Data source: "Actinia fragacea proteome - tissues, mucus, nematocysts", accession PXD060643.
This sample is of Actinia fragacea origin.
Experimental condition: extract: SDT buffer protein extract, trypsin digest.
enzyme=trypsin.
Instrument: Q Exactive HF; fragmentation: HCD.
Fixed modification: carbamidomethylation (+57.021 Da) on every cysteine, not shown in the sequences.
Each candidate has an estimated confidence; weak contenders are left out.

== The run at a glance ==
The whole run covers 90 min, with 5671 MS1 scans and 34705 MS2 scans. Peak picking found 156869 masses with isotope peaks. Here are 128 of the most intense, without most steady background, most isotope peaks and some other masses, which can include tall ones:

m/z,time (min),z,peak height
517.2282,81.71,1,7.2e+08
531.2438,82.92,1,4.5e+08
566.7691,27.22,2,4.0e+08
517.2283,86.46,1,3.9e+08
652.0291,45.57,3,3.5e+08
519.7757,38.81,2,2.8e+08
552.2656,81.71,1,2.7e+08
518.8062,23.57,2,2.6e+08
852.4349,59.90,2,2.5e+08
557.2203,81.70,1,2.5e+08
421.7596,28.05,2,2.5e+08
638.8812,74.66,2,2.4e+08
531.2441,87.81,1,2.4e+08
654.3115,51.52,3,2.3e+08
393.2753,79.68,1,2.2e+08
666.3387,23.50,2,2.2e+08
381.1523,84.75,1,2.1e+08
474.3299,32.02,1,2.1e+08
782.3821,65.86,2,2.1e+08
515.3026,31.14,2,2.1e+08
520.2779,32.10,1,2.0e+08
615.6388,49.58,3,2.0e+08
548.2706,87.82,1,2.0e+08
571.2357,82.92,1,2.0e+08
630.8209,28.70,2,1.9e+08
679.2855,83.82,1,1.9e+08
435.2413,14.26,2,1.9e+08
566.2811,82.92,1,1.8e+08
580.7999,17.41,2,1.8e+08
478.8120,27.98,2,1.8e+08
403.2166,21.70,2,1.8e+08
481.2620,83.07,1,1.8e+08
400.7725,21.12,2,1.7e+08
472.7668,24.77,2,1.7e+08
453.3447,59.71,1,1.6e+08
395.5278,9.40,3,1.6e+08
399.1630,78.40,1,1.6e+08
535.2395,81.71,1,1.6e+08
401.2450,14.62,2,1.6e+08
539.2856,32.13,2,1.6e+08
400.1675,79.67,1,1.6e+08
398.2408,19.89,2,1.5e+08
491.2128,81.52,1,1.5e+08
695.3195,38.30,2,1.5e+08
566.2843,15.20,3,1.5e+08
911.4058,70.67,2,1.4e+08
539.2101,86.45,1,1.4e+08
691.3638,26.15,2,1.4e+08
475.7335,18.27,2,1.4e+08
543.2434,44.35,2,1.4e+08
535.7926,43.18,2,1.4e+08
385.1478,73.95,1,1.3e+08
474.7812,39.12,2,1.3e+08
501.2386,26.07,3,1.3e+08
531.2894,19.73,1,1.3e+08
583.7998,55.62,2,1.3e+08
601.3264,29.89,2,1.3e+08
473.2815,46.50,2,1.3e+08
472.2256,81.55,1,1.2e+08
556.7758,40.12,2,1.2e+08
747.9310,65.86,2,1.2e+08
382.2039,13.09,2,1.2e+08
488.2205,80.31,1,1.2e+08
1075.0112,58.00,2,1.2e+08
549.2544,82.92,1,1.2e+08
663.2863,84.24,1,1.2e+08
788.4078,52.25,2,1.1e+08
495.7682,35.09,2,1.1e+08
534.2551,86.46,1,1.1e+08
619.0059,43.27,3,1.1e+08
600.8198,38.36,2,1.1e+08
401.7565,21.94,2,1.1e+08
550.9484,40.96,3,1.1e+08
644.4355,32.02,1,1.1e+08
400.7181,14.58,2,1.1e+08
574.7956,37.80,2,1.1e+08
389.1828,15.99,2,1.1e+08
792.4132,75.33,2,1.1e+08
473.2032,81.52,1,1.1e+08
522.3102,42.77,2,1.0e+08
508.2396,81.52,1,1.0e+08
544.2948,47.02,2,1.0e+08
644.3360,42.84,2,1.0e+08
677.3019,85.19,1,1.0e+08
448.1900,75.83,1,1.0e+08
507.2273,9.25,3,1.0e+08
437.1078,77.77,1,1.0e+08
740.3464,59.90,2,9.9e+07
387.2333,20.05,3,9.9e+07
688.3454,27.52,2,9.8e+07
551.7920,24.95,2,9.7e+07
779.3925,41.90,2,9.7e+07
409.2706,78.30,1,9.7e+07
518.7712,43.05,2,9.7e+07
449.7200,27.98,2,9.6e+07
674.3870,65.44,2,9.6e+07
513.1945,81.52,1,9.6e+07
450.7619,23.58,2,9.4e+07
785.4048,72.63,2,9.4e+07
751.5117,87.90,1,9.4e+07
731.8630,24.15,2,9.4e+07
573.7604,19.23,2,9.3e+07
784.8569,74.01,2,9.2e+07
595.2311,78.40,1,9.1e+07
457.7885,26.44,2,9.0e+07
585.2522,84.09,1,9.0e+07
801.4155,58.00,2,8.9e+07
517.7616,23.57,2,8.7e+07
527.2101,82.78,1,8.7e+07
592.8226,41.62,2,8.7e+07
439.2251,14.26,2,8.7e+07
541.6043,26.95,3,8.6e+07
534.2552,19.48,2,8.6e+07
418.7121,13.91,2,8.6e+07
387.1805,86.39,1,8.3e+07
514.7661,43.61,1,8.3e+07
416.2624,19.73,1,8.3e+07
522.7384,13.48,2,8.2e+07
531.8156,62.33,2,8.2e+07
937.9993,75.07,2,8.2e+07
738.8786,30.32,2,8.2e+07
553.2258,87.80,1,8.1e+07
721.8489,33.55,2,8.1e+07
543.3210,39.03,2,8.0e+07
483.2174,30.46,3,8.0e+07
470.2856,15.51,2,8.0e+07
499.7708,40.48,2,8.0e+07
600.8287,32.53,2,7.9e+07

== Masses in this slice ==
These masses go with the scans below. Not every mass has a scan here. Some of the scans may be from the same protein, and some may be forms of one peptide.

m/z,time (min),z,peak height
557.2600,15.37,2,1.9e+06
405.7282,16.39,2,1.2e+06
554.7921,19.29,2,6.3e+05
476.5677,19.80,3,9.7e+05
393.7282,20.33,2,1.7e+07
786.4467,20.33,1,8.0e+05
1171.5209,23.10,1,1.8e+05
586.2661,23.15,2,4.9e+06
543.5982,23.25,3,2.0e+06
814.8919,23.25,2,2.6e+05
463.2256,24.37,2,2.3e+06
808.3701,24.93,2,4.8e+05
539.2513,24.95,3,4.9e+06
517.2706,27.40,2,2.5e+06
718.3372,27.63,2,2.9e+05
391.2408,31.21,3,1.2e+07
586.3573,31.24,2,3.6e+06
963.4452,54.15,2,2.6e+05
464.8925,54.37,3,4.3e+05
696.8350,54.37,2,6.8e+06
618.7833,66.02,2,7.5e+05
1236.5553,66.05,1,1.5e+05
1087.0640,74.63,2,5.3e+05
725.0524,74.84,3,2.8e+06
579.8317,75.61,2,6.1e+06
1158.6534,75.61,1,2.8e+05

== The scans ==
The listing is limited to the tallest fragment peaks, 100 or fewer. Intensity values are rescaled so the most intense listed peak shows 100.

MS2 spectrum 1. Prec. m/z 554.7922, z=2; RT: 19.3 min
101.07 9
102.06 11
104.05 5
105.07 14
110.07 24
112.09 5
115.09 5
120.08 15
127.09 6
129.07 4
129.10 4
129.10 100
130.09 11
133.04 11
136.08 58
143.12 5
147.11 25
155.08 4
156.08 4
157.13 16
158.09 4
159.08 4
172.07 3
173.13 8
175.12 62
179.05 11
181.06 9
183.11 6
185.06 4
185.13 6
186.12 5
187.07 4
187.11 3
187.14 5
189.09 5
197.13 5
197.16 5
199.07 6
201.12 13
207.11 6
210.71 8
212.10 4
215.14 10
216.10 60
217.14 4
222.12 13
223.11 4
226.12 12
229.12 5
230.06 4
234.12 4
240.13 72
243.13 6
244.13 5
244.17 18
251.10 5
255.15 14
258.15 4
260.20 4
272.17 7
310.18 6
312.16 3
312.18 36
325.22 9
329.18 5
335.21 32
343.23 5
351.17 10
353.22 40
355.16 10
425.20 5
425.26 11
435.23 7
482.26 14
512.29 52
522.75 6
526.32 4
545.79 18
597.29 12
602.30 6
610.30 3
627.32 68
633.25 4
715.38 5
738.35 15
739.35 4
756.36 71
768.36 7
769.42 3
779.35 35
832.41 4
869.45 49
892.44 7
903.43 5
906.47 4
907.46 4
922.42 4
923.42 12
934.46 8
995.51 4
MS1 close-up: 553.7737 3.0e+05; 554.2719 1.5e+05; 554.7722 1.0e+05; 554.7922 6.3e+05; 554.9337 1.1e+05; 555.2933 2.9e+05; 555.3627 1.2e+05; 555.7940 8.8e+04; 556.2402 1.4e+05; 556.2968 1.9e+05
Fragment annotation: 240.13 (b2); 756.36 (y6); 627.32 (y5); 175.12 (y1); 512.29 (y4); 869.45 (y7); 353.22 (b3); 312.18 (y2); 335.21 (b3-H2O); 110.07 (imm H); 545.79 (parent-H2O^2); 738.35 (y6-H2O); 482.26 (b4); 222.12 (b2-H2O); 201.12 (int. SI); 597.29 (b5); 425.26 (y3); 102.06 (imm E); 215.14 (int. LE-CO); 325.22 (a3); 101.07 (imm Q); 173.13 (int. SI-CO); 934.46 (b8); 435.23 (y7^2); 243.13 (int. LE); 183.11 (int. SI-H2O); 112.09 (imm R-NH3); 158.09 (y1-NH3); 223.11 (b2-NH3); 906.47 (a8); 610.30 (y5-NH3)
Assignment: (-17.03)-QKLEDSIHR, very high
From: Spectrin alpha chain, non-erythrocytic 1-like (LOC116308157, A0A6P8J9G7, Actinia tenebrosa)

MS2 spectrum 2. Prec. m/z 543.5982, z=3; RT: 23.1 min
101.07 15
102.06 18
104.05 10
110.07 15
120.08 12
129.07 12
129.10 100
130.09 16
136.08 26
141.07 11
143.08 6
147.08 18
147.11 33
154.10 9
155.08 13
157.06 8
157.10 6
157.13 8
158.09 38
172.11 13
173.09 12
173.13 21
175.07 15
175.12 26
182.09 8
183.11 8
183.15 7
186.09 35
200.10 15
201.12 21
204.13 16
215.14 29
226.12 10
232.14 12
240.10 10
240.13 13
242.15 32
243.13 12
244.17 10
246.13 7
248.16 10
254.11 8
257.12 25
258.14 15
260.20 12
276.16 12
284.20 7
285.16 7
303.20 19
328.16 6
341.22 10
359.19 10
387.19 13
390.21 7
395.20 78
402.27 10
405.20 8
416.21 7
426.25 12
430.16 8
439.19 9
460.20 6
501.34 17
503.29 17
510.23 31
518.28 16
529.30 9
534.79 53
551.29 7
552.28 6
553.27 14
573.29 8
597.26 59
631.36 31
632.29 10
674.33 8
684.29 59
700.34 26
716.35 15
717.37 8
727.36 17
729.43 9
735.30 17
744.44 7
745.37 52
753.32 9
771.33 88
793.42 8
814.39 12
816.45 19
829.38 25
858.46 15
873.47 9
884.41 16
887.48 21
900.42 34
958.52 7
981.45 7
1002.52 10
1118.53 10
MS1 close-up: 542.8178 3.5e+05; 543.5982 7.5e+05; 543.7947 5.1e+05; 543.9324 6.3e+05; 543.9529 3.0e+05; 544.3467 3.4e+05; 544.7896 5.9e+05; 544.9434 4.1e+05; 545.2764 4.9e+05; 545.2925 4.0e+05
Fragment annotation: 771.33 (y7); 395.20 (y3); 597.26 (y5); 684.29 (y6); 745.37 (b7); 158.09 (y1-NH3); 510.23 (y4); 175.12 (y1); 136.08 (imm Y); 173.13 (a2); 201.12 (b2); 102.06 (imm E); 727.36 (b7-H2O); 884.41 (y8); 858.46 (b8); 232.14 (y2); 359.19 (int. ALSS); 753.32 (y7-H2O); 573.29 (b5); 674.33 (b6); 717.37 (a7); 183.11 (b2-H2O); 416.21 (int. KDTA); 460.20 (int. SEKD)
Assignment: ISEKDTALSSSDYGR, very high
From: Spectrin alpha chain, non-erythrocytic 1-like (LOC116308157, A0A6P8J9G7, Actinia tenebrosa)

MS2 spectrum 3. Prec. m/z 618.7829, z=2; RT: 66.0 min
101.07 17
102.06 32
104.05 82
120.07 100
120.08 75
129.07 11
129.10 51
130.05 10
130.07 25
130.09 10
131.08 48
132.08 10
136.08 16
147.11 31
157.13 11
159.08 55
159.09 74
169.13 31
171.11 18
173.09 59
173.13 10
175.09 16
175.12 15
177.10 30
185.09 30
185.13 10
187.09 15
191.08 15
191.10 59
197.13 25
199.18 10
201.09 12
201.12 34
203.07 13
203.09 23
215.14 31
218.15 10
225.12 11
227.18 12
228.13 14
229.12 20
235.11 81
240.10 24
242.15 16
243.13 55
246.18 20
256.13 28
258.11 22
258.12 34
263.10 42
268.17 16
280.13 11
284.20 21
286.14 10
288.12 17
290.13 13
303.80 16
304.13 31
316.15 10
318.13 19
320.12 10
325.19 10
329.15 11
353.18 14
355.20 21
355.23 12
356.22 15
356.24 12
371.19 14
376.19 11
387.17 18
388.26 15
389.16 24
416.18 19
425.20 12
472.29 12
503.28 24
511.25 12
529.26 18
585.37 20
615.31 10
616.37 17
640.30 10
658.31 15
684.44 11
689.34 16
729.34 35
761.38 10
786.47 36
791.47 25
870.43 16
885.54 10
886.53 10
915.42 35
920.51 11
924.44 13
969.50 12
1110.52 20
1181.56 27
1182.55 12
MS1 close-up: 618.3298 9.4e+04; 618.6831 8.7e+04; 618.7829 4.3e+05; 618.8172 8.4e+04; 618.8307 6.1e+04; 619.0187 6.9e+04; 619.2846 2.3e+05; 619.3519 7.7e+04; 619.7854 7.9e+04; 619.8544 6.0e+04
Fragment annotation: 120.07 (y1); 104.05 (imm M); 159.09 (imm W); 173.09 (y2-H2O); 191.10 (y2); 159.08 (b2); 131.08 (a2); 915.42 (b8); 729.34 (b7); 102.06 (y1-H2O); 304.13 (y3-H2O); 389.16 (int. AWM); 416.18 (b4); 387.17 (int. EAW); 529.26 (b5); 288.12 (b3); 101.07 (imm Q); 658.31 (b6); 353.18 (int. EQL-H2O); 371.19 (int. EQL); 511.25 (b5-H2O); 329.15 (int. AEQ); 640.30 (b6-H2O)
Assignment: SAEQLEAWMAT, very high
From: Spectrin alpha chain, non-erythrocytic 1-like (LOC116308157, A0A6P8J9G7, Actinia tenebrosa)

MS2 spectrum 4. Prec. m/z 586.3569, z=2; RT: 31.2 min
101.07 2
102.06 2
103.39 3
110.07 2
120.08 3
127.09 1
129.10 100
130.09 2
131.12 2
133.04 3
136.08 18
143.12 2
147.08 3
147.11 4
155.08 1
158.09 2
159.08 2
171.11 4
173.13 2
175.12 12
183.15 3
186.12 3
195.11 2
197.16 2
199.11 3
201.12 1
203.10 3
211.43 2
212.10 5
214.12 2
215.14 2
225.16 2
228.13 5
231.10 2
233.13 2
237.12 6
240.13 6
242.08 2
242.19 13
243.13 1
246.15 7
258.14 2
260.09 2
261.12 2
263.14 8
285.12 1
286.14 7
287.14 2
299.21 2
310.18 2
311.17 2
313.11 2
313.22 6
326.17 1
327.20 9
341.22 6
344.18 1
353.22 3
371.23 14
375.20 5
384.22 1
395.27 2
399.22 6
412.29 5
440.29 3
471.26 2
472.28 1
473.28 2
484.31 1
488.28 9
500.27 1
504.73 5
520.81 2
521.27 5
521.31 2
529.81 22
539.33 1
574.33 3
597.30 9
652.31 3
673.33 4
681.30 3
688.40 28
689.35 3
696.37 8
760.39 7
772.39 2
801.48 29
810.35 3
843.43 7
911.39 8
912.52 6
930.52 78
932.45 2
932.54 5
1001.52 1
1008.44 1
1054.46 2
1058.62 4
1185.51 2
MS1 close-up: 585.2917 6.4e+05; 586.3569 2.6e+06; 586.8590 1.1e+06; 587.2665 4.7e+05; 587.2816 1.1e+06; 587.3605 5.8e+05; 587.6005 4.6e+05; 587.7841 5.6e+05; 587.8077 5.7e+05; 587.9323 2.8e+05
Fragment annotation: 930.52 (y8); 801.48 (y7); 688.40 (y6); 529.81 (y9^2); 371.23 (b3); 242.19 (b2); 175.12 (y1); 488.28 (y4); 912.52 (y8-H2O); 375.20 (y3); 1058.62 (y9); 353.22 (b3-H2O); 521.31 (y9-NH3^2); 102.06 (imm E); 225.16 (b2-NH3); 520.81 (y9-H2O^2); 158.09 (y1-NH3); 471.26 (y4-NH3); 287.14 (y2-NH3); 484.31 (b4); 344.18 (int. ELT); 472.28 (int. KELT); 326.17 (int. ELT-H2O)
Assignment: IKELTVLAER, very high
From: Spectrin alpha chain, non-erythrocytic 1-like (LOC116308157, A0A6P8J9G7, Actinia tenebrosa)

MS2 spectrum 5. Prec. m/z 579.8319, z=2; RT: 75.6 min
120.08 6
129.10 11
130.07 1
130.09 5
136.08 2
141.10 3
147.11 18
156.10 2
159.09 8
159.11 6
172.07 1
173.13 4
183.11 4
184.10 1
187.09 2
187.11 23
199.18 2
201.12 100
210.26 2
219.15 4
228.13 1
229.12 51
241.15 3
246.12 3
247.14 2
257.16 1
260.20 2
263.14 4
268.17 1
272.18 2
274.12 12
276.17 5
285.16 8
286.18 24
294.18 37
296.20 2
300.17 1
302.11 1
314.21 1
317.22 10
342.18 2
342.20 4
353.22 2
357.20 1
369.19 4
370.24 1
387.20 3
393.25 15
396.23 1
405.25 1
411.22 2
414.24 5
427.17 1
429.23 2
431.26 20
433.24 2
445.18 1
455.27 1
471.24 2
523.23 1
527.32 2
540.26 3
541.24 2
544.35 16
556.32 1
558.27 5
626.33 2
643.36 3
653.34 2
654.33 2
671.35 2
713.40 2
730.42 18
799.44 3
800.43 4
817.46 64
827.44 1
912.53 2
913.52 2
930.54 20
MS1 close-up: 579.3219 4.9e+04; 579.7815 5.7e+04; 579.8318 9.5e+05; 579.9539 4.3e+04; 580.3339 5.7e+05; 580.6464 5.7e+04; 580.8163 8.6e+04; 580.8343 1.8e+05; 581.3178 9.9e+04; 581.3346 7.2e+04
Fragment annotation: 201.12 (a2); 817.46 (y7); 229.12 (b2); 431.26 (y4); 930.54 (y8); 147.11 (y1); 730.42 (y6); 544.35 (y5); 274.12 (int. SW); 129.10 (y1-H2O); 317.22 (y3); 285.16 (int. ING); 159.09 (imm W); 414.24 (y4-NH3); 130.09 (y1-NH3); 369.19 (int. ISW-H2O); 342.20 (b3); 800.43 (y7-NH3); 387.20 (int. ISW); 799.44 (y7-H2O); 246.12 (int. SW-CO); 272.18 (int. WI-CO); 527.32 (y5-NH3); 912.53 (y8-H2O); 429.23 (b4); 471.24 (int. WING); 411.22 (b4-H2O); 913.52 (y8-NH3); 713.40 (y6-NH3); 260.20 (y2); 172.07 (int. NG); 228.13 (int. IN); 300.17 (int. WI); 314.21 (a3); 357.20 (y6-NH3^2)
Assignment: DLISWINGIK, very high
From: Spectrin alpha chain, non-erythrocytic 1-like (LOC116308157, A0A6P8J9G7, Actinia tenebrosa)

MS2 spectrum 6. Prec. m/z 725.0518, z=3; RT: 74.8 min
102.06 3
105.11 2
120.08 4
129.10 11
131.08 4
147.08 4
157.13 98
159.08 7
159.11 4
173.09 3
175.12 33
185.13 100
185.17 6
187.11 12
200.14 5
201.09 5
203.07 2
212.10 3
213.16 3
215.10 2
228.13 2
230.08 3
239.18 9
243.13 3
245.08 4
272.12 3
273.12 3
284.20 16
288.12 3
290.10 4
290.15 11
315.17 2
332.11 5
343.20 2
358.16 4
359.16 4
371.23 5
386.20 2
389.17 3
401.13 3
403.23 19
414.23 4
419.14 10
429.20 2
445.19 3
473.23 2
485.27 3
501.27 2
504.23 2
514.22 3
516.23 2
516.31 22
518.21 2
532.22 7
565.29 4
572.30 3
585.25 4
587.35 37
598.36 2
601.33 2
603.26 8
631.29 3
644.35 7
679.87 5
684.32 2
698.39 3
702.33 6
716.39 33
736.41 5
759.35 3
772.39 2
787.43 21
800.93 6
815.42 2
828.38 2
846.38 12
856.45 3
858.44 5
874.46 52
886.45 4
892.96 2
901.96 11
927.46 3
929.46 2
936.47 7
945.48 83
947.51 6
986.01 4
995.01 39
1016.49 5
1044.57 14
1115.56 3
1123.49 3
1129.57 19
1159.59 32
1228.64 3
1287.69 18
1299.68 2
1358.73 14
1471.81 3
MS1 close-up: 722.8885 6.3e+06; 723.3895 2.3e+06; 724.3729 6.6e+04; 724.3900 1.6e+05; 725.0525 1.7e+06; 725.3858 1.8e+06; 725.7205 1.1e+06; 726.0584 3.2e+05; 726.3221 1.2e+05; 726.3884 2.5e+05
Fragment annotation: 185.13 (b2); 157.13 (a2); 874.46 (y8); 995.01 (y19^2); 587.35 (y5); 175.12 (y1); 716.39 (y6); 1159.59 (y11); 516.31 (y4); 787.43 (y7); 403.23 (y3); 1129.57 (b11); 1287.69 (y12); 284.20 (b3); 1358.73 (y13); 1044.57 (y10); 187.11 (int. VS); 901.96 (y17^2); 290.15 (y2); 419.14 (int. SSDE); 644.35 (y12^2); 936.47 (y18-H2O^2); 159.08 (int. AS); 800.93 (y15^2); 185.17 (int. LV-CO); 702.33 (b7); 858.44 (y16^2); 679.87 (y13^2); 201.09 (int. AE); 371.23 (b4); 332.11 (int. SDE); 736.41 (y14^2); 200.14 (int. AK); 131.08 (int. AS-CO); 986.01 (y19-H2O^2); 159.11 (int. VS-CO); 358.16 (int. DEL); 414.23 (int. AKDV); 565.29 (b11^2); 359.16 (int. ASAE); 245.08 (int. DE); 886.45 (b9); 290.10 (int. SSD); 213.16 (int. LV); 1228.64 (b12); 389.17 (int. VSSD); 445.19 (int. SDEL); 288.12 (int. SAE); 102.06 (imm E); 698.39 (y6-H2O); 173.09 (int. AE-CO); 1471.81 (y14); 273.12 (y2-NH3); 243.13 (int. EL); 856.45 (y8-H2O); 272.12 (int. AEA); 215.10 (int. DV); 429.20 (int. DELA); 815.42 (b8); 203.07 (int. SD); 684.32 (b7-H2O); 343.20 (int. KDV); 315.17 (int. AKD); 1299.68 (b13); 386.20 (y3-NH3); 892.96 (y17-H2O^2)
Assignment: ALVSSDELAKDVASAEALIDR, very high
From: Spectrin alpha chain, non-erythrocytic 1-like (LOC116308157, A0A6P8J9G7, Actinia tenebrosa)

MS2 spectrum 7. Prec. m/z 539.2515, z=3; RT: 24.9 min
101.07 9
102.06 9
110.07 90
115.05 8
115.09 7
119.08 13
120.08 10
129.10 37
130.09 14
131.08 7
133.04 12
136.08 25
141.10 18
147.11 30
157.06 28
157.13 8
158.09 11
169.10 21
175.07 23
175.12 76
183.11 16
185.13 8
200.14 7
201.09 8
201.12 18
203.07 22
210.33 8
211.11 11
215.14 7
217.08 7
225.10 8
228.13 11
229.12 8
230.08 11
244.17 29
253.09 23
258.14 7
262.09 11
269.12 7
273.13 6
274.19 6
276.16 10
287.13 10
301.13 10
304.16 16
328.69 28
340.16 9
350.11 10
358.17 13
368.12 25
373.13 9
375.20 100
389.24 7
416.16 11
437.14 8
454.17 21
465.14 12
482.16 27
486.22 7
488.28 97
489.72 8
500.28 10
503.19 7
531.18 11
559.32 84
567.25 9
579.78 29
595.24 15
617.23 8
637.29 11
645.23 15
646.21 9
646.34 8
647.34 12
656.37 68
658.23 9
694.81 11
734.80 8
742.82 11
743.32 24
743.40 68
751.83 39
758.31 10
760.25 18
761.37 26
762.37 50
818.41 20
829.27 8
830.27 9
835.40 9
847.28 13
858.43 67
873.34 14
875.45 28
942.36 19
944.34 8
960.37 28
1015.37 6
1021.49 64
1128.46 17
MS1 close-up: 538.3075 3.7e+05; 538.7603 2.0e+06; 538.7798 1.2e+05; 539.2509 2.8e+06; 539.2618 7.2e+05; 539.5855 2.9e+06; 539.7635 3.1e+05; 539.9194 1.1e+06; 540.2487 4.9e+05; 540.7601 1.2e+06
Fragment annotation: 375.20 (y3); 488.28 (y4); 110.07 (imm H); 559.32 (y5); 175.12 (y1); 656.37 (y6); 743.40 (y7); 858.43 (y8); 1021.49 (y9); 751.83 (y13^2); 579.78 (y10^2); 328.69 (y6^2); 960.37 (b8); 482.16 (int. NDDH); 136.08 (imm Y); 368.12 (int. DDH); 743.32 (y13-NH3^2); 253.09 (int. DH); 175.07 (int. DS-CO); 203.07 (int. DS); 169.10 (int. PA); 942.36 (b8-H2O); 141.10 (int. PA-CO); 1128.46 (b10); 304.16 (y2); 595.24 (b5); 873.34 (b7); 358.17 (y3-NH3); 637.29 (y11^2); 742.82 (y13-H2O^2); 694.81 (y12^2); 416.16 (int. DHY); 230.08 (int. ND); 158.09 (y1-NH3); 531.18 (int. DDHY); 211.11 (b2-NH3); 228.13 (b2); 758.31 (b6); 301.13 (int. HY); 287.13 (y2-NH3); 567.25 (a5); 102.06 (imm E); 201.09 (int. AE); 185.13 (int. AI); 157.13 (int. AI-CO); 225.10 (int. DH-CO); 200.14 (a2); 503.19 (int. HYDS); 273.13 (int. HY-CO)
Assignment: INDDHYDSPAIAER, very high
From: Spectrin alpha chain, non-erythrocytic 1-like (LOC116308157, A0A6P8J9G7, Actinia tenebrosa)

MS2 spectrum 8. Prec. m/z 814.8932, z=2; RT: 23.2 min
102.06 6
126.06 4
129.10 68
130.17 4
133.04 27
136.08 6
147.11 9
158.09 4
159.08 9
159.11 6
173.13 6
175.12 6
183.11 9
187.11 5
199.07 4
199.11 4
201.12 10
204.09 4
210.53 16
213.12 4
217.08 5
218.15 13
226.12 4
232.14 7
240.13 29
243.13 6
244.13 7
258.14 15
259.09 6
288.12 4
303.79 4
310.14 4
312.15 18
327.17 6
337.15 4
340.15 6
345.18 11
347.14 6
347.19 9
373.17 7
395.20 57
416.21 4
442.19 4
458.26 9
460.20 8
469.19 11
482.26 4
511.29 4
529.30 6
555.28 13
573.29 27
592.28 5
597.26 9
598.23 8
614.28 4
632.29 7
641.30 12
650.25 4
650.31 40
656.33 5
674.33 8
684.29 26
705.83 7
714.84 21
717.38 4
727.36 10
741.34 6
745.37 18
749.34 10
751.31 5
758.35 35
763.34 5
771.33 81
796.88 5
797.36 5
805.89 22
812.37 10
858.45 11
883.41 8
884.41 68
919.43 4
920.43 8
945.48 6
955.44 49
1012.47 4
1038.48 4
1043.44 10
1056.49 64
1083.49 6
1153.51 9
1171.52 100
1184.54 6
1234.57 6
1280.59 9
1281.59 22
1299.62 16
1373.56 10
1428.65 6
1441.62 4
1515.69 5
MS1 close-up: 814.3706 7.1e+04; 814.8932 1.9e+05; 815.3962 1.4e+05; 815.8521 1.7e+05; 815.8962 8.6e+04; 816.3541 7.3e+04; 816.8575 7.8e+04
The same neutral mass as scan 2, in a different charge state and at about the same time. Shared peaks include scan 2's b8, y1, y2, y3, y5, y6, y7 and y8.
Fragment annotation: 1171.52 (y11); 771.33 (y7); 884.41 (y8); 1056.49 (y10); 395.20 (y3); 955.44 (y9); 650.31 (y12^2); 758.35 (y14^2); 240.13 (int. EK-H2O); 573.29 (b5); 684.29 (y6); 805.89 (parent-H2O^2); 1281.59 (y12-H2O); 714.84 (y13^2); 312.15 (b3-H2O); 745.37 (b7); 1299.62 (y12); 258.14 (int. EK); 555.28 (b5-H2O); 641.30 (y12-H2O^2); 345.18 (int. SEK); 858.45 (b8); 727.36 (b7-H2O); 749.34 (y14-H2O^2); 201.12 (b2); 183.11 (b2-H2O); 597.26 (y5); 458.26 (b4); 1153.51 (y11-H2O); 674.33 (b6); 460.20 (int. SEKD); 244.13 (int. KD); 705.83 (y13-H2O^2); 373.17 (int. EKD); 232.14 (y2); 173.13 (a2); 136.08 (imm Y); 175.12 (y1); 102.06 (imm E); 1428.65 (y13); 1234.57 (b12); 945.48 (b9); 327.17 (int. SEK-H2O); 217.08 (int. SE); 656.33 (b6-H2O); 1515.69 (y14); 416.21 (int. KDTA); 717.38 (a7); 1038.48 (y10-H2O); 199.07 (int. SE-H2O); 288.12 (int. DTA); 158.09 (y1-NH3)
Assignment: ISEKDTALSSSDYGR, very high
From: Spectrin alpha chain, non-erythrocytic 1-like (LOC116308157, A0A6P8J9G7, Actinia tenebrosa)

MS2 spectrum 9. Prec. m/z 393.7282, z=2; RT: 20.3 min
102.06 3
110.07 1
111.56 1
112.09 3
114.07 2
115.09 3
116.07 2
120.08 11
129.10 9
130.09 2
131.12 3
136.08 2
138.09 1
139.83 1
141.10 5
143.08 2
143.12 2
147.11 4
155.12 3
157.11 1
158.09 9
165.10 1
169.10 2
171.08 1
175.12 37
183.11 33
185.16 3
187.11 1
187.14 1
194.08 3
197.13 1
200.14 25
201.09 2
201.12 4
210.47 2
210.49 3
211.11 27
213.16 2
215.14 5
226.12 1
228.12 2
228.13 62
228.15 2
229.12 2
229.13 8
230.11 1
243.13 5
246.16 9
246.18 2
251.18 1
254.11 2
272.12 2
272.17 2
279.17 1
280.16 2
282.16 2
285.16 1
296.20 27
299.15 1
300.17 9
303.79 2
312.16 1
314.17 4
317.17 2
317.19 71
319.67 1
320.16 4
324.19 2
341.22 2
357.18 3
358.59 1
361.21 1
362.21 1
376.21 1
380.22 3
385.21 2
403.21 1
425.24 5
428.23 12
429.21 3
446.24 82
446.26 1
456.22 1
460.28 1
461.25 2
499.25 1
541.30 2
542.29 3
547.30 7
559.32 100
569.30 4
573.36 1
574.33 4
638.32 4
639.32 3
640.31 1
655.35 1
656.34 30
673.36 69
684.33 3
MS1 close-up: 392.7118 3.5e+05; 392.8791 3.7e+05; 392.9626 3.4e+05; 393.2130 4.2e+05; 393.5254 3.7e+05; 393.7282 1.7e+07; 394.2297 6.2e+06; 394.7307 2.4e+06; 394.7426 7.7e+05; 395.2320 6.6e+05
Fragment annotation: 559.32 (y5); 446.24 (y4); 317.19 (y3); 673.36 (y6); 228.13 (b2); 175.12 (y1); 656.34 (y6-NH3); 211.11 (b2-NH3); 200.14 (a2); 428.23 (y4-H2O); 158.09 (y1-NH3); 300.17 (y3-NH3); 246.16 (y2); 229.13 (y2-NH3); 243.13 (int. IE); 215.14 (int. IE-CO); 314.17 (int. IEA); 115.09 (int. AA-CO); 429.21 (y4-NH3); 102.06 (imm E); 357.18 (int. NIE); 112.09 (imm R-NH3); 542.29 (y5-NH3); 143.08 (int. AA); 324.19 (b3-NH3); 385.21 (int. IEAA); 201.09 (int. EA); 228.15 (y2-H2O); 341.22 (b3); 254.11 (int. EAA-H2O); 280.16 (y5^2); 272.12 (int. EAA); 655.35 (y6-H2O); 157.11 (y1-H2O)
Assignment: LNIEAAR, very high
From: Spectrin alpha chain, non-erythrocytic 1-like (LOC116308157, A0A6P8J9G7, Actinia tenebrosa)

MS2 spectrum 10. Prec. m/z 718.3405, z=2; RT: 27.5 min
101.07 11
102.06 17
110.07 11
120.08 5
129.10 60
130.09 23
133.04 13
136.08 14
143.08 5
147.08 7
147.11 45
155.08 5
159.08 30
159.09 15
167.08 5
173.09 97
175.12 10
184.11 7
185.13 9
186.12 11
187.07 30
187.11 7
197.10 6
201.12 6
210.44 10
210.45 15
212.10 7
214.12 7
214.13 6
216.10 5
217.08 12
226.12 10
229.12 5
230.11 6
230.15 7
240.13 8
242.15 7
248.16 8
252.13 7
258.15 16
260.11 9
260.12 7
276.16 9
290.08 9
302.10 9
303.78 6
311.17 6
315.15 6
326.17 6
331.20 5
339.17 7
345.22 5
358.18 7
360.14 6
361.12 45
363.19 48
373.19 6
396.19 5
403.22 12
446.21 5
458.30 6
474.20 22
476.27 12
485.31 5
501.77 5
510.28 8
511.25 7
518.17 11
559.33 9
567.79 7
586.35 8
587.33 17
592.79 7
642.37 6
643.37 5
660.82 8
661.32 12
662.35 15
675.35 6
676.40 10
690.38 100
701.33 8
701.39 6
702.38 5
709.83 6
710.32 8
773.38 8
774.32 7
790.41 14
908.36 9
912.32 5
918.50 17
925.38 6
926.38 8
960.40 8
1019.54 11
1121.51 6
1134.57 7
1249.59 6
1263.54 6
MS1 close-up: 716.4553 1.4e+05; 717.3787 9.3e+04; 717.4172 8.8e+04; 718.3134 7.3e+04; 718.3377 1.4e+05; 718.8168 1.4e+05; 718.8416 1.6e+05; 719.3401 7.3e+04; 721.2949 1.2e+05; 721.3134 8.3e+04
Fragment annotation: 129.10 (y1-H2O); 363.19 (y3); 147.11 (y1); 159.08 (a2); 187.07 (b2); 130.09 (y1-NH3); 918.50 (y7); 102.06 (imm E); 258.15 (y2-H2O); 159.09 (imm W); 662.35 (y5); 790.41 (y6); 476.27 (y4); 661.32 (y11^2 iso1); 1019.54 (y8); 518.17 (b5); 101.07 (imm Q); 302.10 (b3); 276.16 (y2); 773.38 (y6-NH3); 660.82 (y11^2); 960.40 (b8); 510.28 (y8^2); 774.32 (b7); 1134.57 (y9); 567.79 (y9^2); 709.83 (parent-NH3^2); 1249.59 (y10); 501.77 (y8-NH3^2)
Assignment: DADDTKQWISEK, very high
From: Spectrin alpha chain, non-erythrocytic 1-like (LOC116308157, A0A6P8J9G7, Actinia tenebrosa)

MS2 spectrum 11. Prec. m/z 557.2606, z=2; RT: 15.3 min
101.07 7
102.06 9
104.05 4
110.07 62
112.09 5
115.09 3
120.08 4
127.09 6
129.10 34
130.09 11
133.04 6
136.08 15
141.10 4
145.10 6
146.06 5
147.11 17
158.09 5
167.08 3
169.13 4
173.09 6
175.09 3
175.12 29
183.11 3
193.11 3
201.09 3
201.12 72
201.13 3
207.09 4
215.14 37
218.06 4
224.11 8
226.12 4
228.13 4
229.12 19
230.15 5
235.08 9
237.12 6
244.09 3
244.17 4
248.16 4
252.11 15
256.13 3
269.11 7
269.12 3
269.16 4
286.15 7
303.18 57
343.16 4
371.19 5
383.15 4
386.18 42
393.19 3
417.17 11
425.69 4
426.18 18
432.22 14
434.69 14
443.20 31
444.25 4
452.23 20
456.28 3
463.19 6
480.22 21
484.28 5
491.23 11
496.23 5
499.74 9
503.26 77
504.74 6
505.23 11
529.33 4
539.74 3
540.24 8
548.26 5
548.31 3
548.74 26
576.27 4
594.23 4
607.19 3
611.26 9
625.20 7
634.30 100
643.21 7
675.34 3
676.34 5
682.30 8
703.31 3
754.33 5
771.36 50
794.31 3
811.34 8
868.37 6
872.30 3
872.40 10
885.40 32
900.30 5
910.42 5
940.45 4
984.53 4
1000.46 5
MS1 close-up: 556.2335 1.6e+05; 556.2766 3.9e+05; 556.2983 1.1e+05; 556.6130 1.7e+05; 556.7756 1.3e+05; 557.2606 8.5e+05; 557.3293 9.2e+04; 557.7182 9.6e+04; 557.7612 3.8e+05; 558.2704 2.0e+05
Fragment annotation: 634.30 (y5); 503.26 (y4); 201.12 (a2); 110.07 (imm H); 303.18 (y2); 771.36 (y6); 386.18 (y6^2); 885.40 (y7); 443.20 (y7^2); 175.12 (y1); 548.74 (parent-NH3^2); 480.22 (b4); 452.23 (a4); 229.12 (b2); 252.11 (int. NH); 432.22 (y3); 434.69 (y7-NH3^2); 491.23 (y8-NH3^2); 102.06 (imm E); 611.26 (b5); 499.74 (y8^2); 682.30 (b6); 224.11 (int. NH-CO); 811.34 (b7); 101.07 (imm Q); 286.15 (y2-NH3); 269.11 (int. HM); 173.09 (int. AE-CO); 463.19 (b4-NH3); 868.37 (y7-NH3); 158.09 (y1-NH3); 754.33 (y6-NH3); 548.26 (parent-H2O^2); 112.09 (imm R-NH3); 594.23 (b5-NH3); 104.05 (imm M); 228.13 (int. LN); 383.15 (int. NHM); 343.16 (b3); 794.31 (b7-NH3); 201.09 (int. AE)
Assignment: DLNHMAEQR, very high
From: Spectrin alpha chain, non-erythrocytic 1-like (LOC116308157, A0A6P8J9G7, Actinia tenebrosa)

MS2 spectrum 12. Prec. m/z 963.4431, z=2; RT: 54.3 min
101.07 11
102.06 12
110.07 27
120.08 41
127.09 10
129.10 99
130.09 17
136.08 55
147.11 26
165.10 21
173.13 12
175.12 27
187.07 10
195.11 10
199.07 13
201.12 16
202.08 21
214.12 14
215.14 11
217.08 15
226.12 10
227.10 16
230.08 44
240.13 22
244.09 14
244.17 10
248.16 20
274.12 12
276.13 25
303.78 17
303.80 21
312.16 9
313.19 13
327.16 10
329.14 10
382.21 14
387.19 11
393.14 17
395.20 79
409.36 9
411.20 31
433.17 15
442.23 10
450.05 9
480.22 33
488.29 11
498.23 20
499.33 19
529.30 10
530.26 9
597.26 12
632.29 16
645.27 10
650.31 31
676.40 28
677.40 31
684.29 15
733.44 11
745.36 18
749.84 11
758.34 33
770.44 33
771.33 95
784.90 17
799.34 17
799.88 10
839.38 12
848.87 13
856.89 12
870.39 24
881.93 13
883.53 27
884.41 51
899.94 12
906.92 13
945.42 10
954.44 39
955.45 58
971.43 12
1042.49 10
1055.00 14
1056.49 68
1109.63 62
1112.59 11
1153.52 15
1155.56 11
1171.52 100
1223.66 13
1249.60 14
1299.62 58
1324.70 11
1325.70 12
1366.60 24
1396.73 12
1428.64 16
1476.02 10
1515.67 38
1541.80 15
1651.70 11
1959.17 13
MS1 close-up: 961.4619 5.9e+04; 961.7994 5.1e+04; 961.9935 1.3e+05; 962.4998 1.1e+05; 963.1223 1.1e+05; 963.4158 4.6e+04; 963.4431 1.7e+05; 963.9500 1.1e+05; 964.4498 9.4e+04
Relative to scan 2, the neutral mass is about 297.10 Da heavier. The peaks in common include that scan's y1, y3, y5, y6, y7 and y8. Moved by the same mass: scan 2's b2 to 498.23 (b4 here), b5 to 870.39 (b7 here), b6 to 971.43 (b8 here), b7 to 1042.49 (b9 here), b8 to 1155.56 (b10 here).
Fragment annotation: 1171.52 (y11); 771.33 (y7); 395.20 (y3); 1056.49 (y10); 955.45 (y9); 1299.62 (y12); 136.08 (imm Y); 884.41 (y8); 954.44 (parent-H2O^2); 1515.67 (y14); 758.34 (y14^2); 480.22 (b4-H2O); 650.31 (y12^2); 411.20 (b3); 175.12 (y1); 870.39 (b7); 498.23 (b4); 1428.64 (y13); 201.12 (int. IS); 217.08 (int. SE); 684.29 (y6); 1153.52 (y11-H2O); 199.07 (int. SE-H2O); 173.13 (int. IS-CO); 597.26 (y5); 102.06 (imm E); 839.38 (b15-NH3^2); 971.43 (b8); 101.07 (imm Q); 1155.56 (b10); 749.84 (y14-NH3^2); 1042.49 (b9)
Assignment: (-17.03)-QWISEKDTALSSSDYGR, high
From: Spectrin alpha chain, non-erythrocytic 1-like (LOC116308157, A0A6P8J9G7, Actinia tenebrosa)

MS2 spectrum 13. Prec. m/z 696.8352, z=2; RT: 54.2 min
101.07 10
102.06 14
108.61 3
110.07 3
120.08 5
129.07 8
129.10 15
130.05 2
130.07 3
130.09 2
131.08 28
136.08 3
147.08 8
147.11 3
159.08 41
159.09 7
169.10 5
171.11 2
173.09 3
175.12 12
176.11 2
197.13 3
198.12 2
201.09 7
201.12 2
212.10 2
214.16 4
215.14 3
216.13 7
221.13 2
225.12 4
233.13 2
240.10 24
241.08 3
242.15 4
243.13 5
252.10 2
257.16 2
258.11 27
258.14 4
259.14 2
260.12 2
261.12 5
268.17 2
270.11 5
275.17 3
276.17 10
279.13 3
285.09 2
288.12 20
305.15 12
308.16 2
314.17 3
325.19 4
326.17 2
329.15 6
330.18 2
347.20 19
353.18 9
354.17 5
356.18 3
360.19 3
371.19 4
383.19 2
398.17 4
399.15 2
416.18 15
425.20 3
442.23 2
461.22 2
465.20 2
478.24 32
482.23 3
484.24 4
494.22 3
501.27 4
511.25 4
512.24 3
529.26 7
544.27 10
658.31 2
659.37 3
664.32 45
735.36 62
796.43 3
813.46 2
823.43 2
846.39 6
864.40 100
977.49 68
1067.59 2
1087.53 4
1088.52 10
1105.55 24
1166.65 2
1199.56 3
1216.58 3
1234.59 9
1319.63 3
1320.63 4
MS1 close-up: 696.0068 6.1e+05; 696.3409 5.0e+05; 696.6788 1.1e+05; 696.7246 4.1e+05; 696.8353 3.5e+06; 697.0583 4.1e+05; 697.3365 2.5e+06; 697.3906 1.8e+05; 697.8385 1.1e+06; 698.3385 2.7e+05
Compared with scan 3, this peptide measures about 156.10 Da heavier. Shared peaks include scan 3's b2, b3, b4, b5 and b6. Shifted by that mass: that scan's y1 to 276.17 (y2 here), y2 to 347.20 (y3 here).
Fragment annotation: 864.40 (y7); 977.49 (y8); 735.36 (y6); 664.32 (y5); 159.08 (b2); 478.24 (y4); 131.08 (a2); 258.11 (int. EQ); 240.10 (int. EQ-H2O); 1105.55 (y9); 288.12 (b3); 347.20 (y3); 416.18 (b4); 102.06 (imm E); 175.12 (y1); 101.07 (imm Q); 544.27 (y9-H2O^2); 1088.52 (y9-NH3); 276.17 (y2); 1234.59 (y10); 353.18 (int. EQL-H2O); 159.09 (imm W); 201.09 (int. AE); 529.26 (b5); 846.39 (y7-H2O); 329.15 (int. AEQ); 270.11 (b3-H2O); 243.13 (int. LE); 242.15 (int. QL); 398.17 (b4-H2O); 371.19 (int. EQL); 1087.53 (y9-H2O); 501.27 (a5); 225.12 (int. LE-H2O); 214.16 (int. QL-CO); 511.25 (b5-H2O); 173.09 (int. AT); 512.24 (b5-NH3); 314.17 (int. LEA); 1216.58 (y10-H2O); 215.14 (int. LE-CO); 658.31 (b6); 330.18 (y3-NH3); 399.15 (b4-NH3); 260.12 (a3); 461.22 (y4-NH3); 259.14 (y2-NH3); 442.23 (int. AEQL)
Assignment: SAEQLEAWMATR, very high
From: Spectrin alpha chain, non-erythrocytic 1-like (LOC116308157, A0A6P8J9G7, Actinia tenebrosa)

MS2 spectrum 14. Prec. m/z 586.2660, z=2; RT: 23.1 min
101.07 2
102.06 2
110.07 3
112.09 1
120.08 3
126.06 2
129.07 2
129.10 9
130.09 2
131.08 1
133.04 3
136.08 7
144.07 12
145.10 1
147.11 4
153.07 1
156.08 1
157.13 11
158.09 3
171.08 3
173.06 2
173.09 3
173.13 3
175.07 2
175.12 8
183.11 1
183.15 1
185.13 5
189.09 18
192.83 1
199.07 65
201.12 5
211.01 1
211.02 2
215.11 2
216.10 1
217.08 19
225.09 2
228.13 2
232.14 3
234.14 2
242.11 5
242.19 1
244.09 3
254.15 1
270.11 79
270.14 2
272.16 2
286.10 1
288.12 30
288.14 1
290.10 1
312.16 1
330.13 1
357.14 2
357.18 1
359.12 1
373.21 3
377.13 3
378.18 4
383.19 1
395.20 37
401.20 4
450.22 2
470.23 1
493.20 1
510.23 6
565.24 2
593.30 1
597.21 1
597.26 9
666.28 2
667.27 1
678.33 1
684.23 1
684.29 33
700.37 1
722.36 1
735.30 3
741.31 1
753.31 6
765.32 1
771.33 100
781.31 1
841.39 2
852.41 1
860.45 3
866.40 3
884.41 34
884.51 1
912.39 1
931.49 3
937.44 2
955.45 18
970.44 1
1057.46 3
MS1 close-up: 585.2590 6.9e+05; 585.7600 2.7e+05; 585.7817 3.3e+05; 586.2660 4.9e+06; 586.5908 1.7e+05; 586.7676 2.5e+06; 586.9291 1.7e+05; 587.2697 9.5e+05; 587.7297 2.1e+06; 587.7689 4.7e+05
Compared with scan 8, the neutral mass is about 457.25 Da lighter. The peaks in common include that scan's y1, y2, y3, y5, y6, y7, y8 and y9. Shifted by that mass: scan 8's b6 to 217.08 (b2 here), b7 to 288.12 (b3 here), b8 to 401.20 (b4 here).
Fragment annotation: 771.33 (y7); 270.11 (b3-H2O); 199.07 (b2-H2O); 395.20 (y3); 884.41 (y8); 684.29 (y6); 288.12 (b3); 217.08 (b2); 189.09 (a2); 955.45 (y9); 157.13 (int. AL-CO); 597.26 (y5); 175.12 (y1); 136.08 (imm Y); 510.23 (y4); 753.31 (y7-H2O); 185.13 (int. AL); 201.12 (int. LS); 378.18 (y3-NH3); 401.20 (b4); 173.09 (int. TA); 232.14 (y2); 373.21 (a4); 866.40 (y8-H2O); 158.09 (y1-NH3); 173.13 (int. LS-CO); 377.13 (int. SSSD); 215.11 (y2-NH3); 666.28 (y6-H2O); 175.07 (int. SS); 937.44 (y9-H2O); 272.16 (int. ALS); 112.09 (imm R-NH3); 183.11 (int. LS-H2O); 470.23 (b5-H2O); 493.20 (y4-NH3); 254.15 (int. ALS-H2O); 145.10 (int. TA-CO); 290.10 (int. SSD); 383.19 (b4-H2O); 667.27 (y6-NH3)
Assignment: DTALSSSDYGR, very high
From: Spectrin alpha chain, non-erythrocytic 1-like (LOC116308157, A0A6P8J9G7, Actinia tenebrosa)

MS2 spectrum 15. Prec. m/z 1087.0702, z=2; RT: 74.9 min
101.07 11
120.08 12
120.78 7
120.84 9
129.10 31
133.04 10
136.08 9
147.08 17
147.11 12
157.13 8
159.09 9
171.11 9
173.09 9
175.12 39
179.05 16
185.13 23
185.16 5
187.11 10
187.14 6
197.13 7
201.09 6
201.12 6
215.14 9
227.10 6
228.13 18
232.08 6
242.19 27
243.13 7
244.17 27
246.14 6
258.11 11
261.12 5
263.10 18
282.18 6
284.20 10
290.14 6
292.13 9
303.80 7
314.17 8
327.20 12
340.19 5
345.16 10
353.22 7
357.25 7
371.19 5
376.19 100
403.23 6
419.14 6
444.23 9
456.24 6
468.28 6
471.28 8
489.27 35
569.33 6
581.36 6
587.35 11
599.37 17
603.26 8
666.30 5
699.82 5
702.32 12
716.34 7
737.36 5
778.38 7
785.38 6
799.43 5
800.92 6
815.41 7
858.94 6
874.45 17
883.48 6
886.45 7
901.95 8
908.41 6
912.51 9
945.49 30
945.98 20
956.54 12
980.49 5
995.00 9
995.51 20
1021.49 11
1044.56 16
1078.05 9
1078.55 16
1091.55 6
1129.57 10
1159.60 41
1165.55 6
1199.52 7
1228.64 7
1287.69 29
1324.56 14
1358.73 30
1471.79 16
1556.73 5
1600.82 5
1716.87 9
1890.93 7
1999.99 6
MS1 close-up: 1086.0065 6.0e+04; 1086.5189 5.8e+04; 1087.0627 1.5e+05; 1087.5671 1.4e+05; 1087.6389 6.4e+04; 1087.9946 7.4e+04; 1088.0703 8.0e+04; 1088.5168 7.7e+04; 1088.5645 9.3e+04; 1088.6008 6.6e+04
Same neutral mass as scan 6, at another charge and at about the same time. Shared peaks include that scan's y10, y11, y12, y13, y14, y15^2, y17^2 and y19^2.
Fragment annotation: 1159.60 (y11); 175.12 (y1); 1358.73 (y13); 945.49 (y9); 1287.69 (y12); 185.13 (b2); 995.51 (y19^2 iso1); 874.45 (y8); 1044.56 (y10); 1471.79 (y14); 1078.55 (parent-NH3^2); 702.32 (b7); 587.35 (y5); 284.20 (b3); 1129.57 (b11); 1078.05 (parent-H2O^2); 995.00 (y19^2); 314.17 (int. ELA); 901.95 (y17^2); 157.13 (a2); 886.45 (b9); 1228.64 (b12); 815.41 (b8); 353.22 (b4-H2O); 290.14 (y2); 419.14 (int. SSDE); 800.92 (y15^2); 569.33 (y5-H2O); 785.38 (b16-NH3^2); 403.23 (y3); 1600.82 (y15)
Assignment: ALVSSDELAKDVASAEALIDR, very high
From: Spectrin alpha chain, non-erythrocytic 1-like (LOC116308157, A0A6P8J9G7, Actinia tenebrosa)

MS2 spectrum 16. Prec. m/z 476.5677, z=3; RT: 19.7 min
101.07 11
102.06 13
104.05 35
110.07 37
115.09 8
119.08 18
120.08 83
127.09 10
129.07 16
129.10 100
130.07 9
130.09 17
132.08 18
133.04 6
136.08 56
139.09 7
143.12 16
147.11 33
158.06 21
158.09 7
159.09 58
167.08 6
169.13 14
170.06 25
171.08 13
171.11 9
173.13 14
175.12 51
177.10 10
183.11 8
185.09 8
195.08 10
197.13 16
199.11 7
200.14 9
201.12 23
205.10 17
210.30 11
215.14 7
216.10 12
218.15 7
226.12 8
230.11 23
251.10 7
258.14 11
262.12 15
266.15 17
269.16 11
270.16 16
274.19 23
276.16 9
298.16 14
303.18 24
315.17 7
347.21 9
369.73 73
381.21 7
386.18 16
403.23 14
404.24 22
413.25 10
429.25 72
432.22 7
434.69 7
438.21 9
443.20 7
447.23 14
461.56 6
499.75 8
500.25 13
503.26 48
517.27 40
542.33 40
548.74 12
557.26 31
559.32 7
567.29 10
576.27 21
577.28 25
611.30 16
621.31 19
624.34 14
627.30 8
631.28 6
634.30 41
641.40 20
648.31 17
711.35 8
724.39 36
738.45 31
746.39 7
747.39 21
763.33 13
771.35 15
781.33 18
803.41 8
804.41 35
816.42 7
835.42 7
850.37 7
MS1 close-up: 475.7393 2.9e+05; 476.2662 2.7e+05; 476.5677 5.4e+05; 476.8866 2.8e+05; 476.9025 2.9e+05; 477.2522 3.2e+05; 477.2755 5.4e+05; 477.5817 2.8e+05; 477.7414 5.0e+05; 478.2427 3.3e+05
Against scan 11, this peptide measures about 314.17 Da heavier. The peaks in common include that scan's y2, y3, y4, y5, y6, y6^2, y7^2 and y8^2.
Fragment annotation: 159.09 (imm W); 175.12 (y1); 503.26 (y4); 634.30 (y5); 110.07 (imm H); 104.05 (imm M); 557.26 (y9^2); 303.18 (y2); 621.31 (y10^2); 386.18 (y6^2); 771.35 (y6); 298.16 (b2-NH3); 102.06 (imm E); 548.74 (y9-NH3^2); 101.07 (imm Q); 499.75 (y8^2); 432.22 (y3); 158.09 (b2^2); 434.69 (y7-NH3^2); 443.20 (y7^2)
Assignment: WKDLNHMAEQR, very high
From: Spectrin alpha chain, non-erythrocytic 1-like (LOC116308157, A0A6P8J9G7, Actinia tenebrosa)

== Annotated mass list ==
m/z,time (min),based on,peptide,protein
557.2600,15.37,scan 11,DLNHMAEQR,"Spectrin alpha chain, non-erythrocytic 1-like (A0A6P8J9G7)"
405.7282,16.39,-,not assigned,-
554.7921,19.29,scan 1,(-17.03)-QKLEDSIHR,"Spectrin alpha chain, non-erythrocytic 1-like (A0A6P8J9G7)"
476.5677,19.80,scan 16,WKDLNHMAEQR,"Spectrin alpha chain, non-erythrocytic 1-like (A0A6P8J9G7)"
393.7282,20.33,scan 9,LNIEAAR,"Spectrin alpha chain, non-erythrocytic 1-like (A0A6P8J9G7)"
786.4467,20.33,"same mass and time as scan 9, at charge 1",LNIEAAR,"Spectrin alpha chain, non-erythrocytic 1-like (A0A6P8J9G7)"
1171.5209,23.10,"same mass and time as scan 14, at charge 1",DTALSSSDYGR,"Spectrin alpha chain, non-erythrocytic 1-like (A0A6P8J9G7)"
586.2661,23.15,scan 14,DTALSSSDYGR,"Spectrin alpha chain, non-erythrocytic 1-like (A0A6P8J9G7)"
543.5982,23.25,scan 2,ISEKDTALSSSDYGR,"Spectrin alpha chain, non-erythrocytic 1-like (A0A6P8J9G7)"
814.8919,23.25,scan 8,ISEKDTALSSSDYGR,"Spectrin alpha chain, non-erythrocytic 1-like (A0A6P8J9G7)"
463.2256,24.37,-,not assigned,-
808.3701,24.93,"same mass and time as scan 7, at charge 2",INDDHYDSPAIAER,"Spectrin alpha chain, non-erythrocytic 1-like (A0A6P8J9G7)"
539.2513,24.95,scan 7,INDDHYDSPAIAER,"Spectrin alpha chain, non-erythrocytic 1-like (A0A6P8J9G7)"
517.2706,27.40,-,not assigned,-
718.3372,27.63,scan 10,DADDTKQWISEK,"Spectrin alpha chain, non-erythrocytic 1-like (A0A6P8J9G7)"
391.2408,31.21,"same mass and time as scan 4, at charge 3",IKELTVLAER,"Spectrin alpha chain, non-erythrocytic 1-like (A0A6P8J9G7)"
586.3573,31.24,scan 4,IKELTVLAER,"Spectrin alpha chain, non-erythrocytic 1-like (A0A6P8J9G7)"
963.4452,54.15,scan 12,(-17.03)-QWISEKDTALSSSDYGR,"Spectrin alpha chain, non-erythrocytic 1-like (A0A6P8J9G7)"
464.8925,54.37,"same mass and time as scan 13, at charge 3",SAEQLEAWMATR,"Spectrin alpha chain, non-erythrocytic 1-like (A0A6P8J9G7)"
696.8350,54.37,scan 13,SAEQLEAWMATR,"Spectrin alpha chain, non-erythrocytic 1-like (A0A6P8J9G7)"
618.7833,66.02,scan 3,SAEQLEAWMAT,"Spectrin alpha chain, non-erythrocytic 1-like (A0A6P8J9G7)"
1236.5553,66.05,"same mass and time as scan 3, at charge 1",SAEQLEAWMAT,"Spectrin alpha chain, non-erythrocytic 1-like (A0A6P8J9G7)"
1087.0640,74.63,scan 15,ALVSSDELAKDVASAEALIDR,"Spectrin alpha chain, non-erythrocytic 1-like (A0A6P8J9G7)"
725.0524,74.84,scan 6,ALVSSDELAKDVASAEALIDR,"Spectrin alpha chain, non-erythrocytic 1-like (A0A6P8J9G7)"
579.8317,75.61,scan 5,DLISWINGIK,"Spectrin alpha chain, non-erythrocytic 1-like (A0A6P8J9G7)"
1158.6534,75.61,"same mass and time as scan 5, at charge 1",DLISWINGIK,"Spectrin alpha chain, non-erythrocytic 1-like (A0A6P8J9G7)"

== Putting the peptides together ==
- Scans 1, 2, 3, 4, 5, 6, 7, 8, 9, 10, 11, 12, 13, 14, 15 and 16: 14 peptides of Spectrin alpha chain, non-erythrocytic 1-like (LOC116308157, A0A6P8J9G7, Actinia tenebrosa). These scans cover residues 1068-1076, 1130-1139, 1162-1172, 1188-1210, 1239-1245, 1297-1327, 1400-1411 and 1458-1471 of its 2414 residues.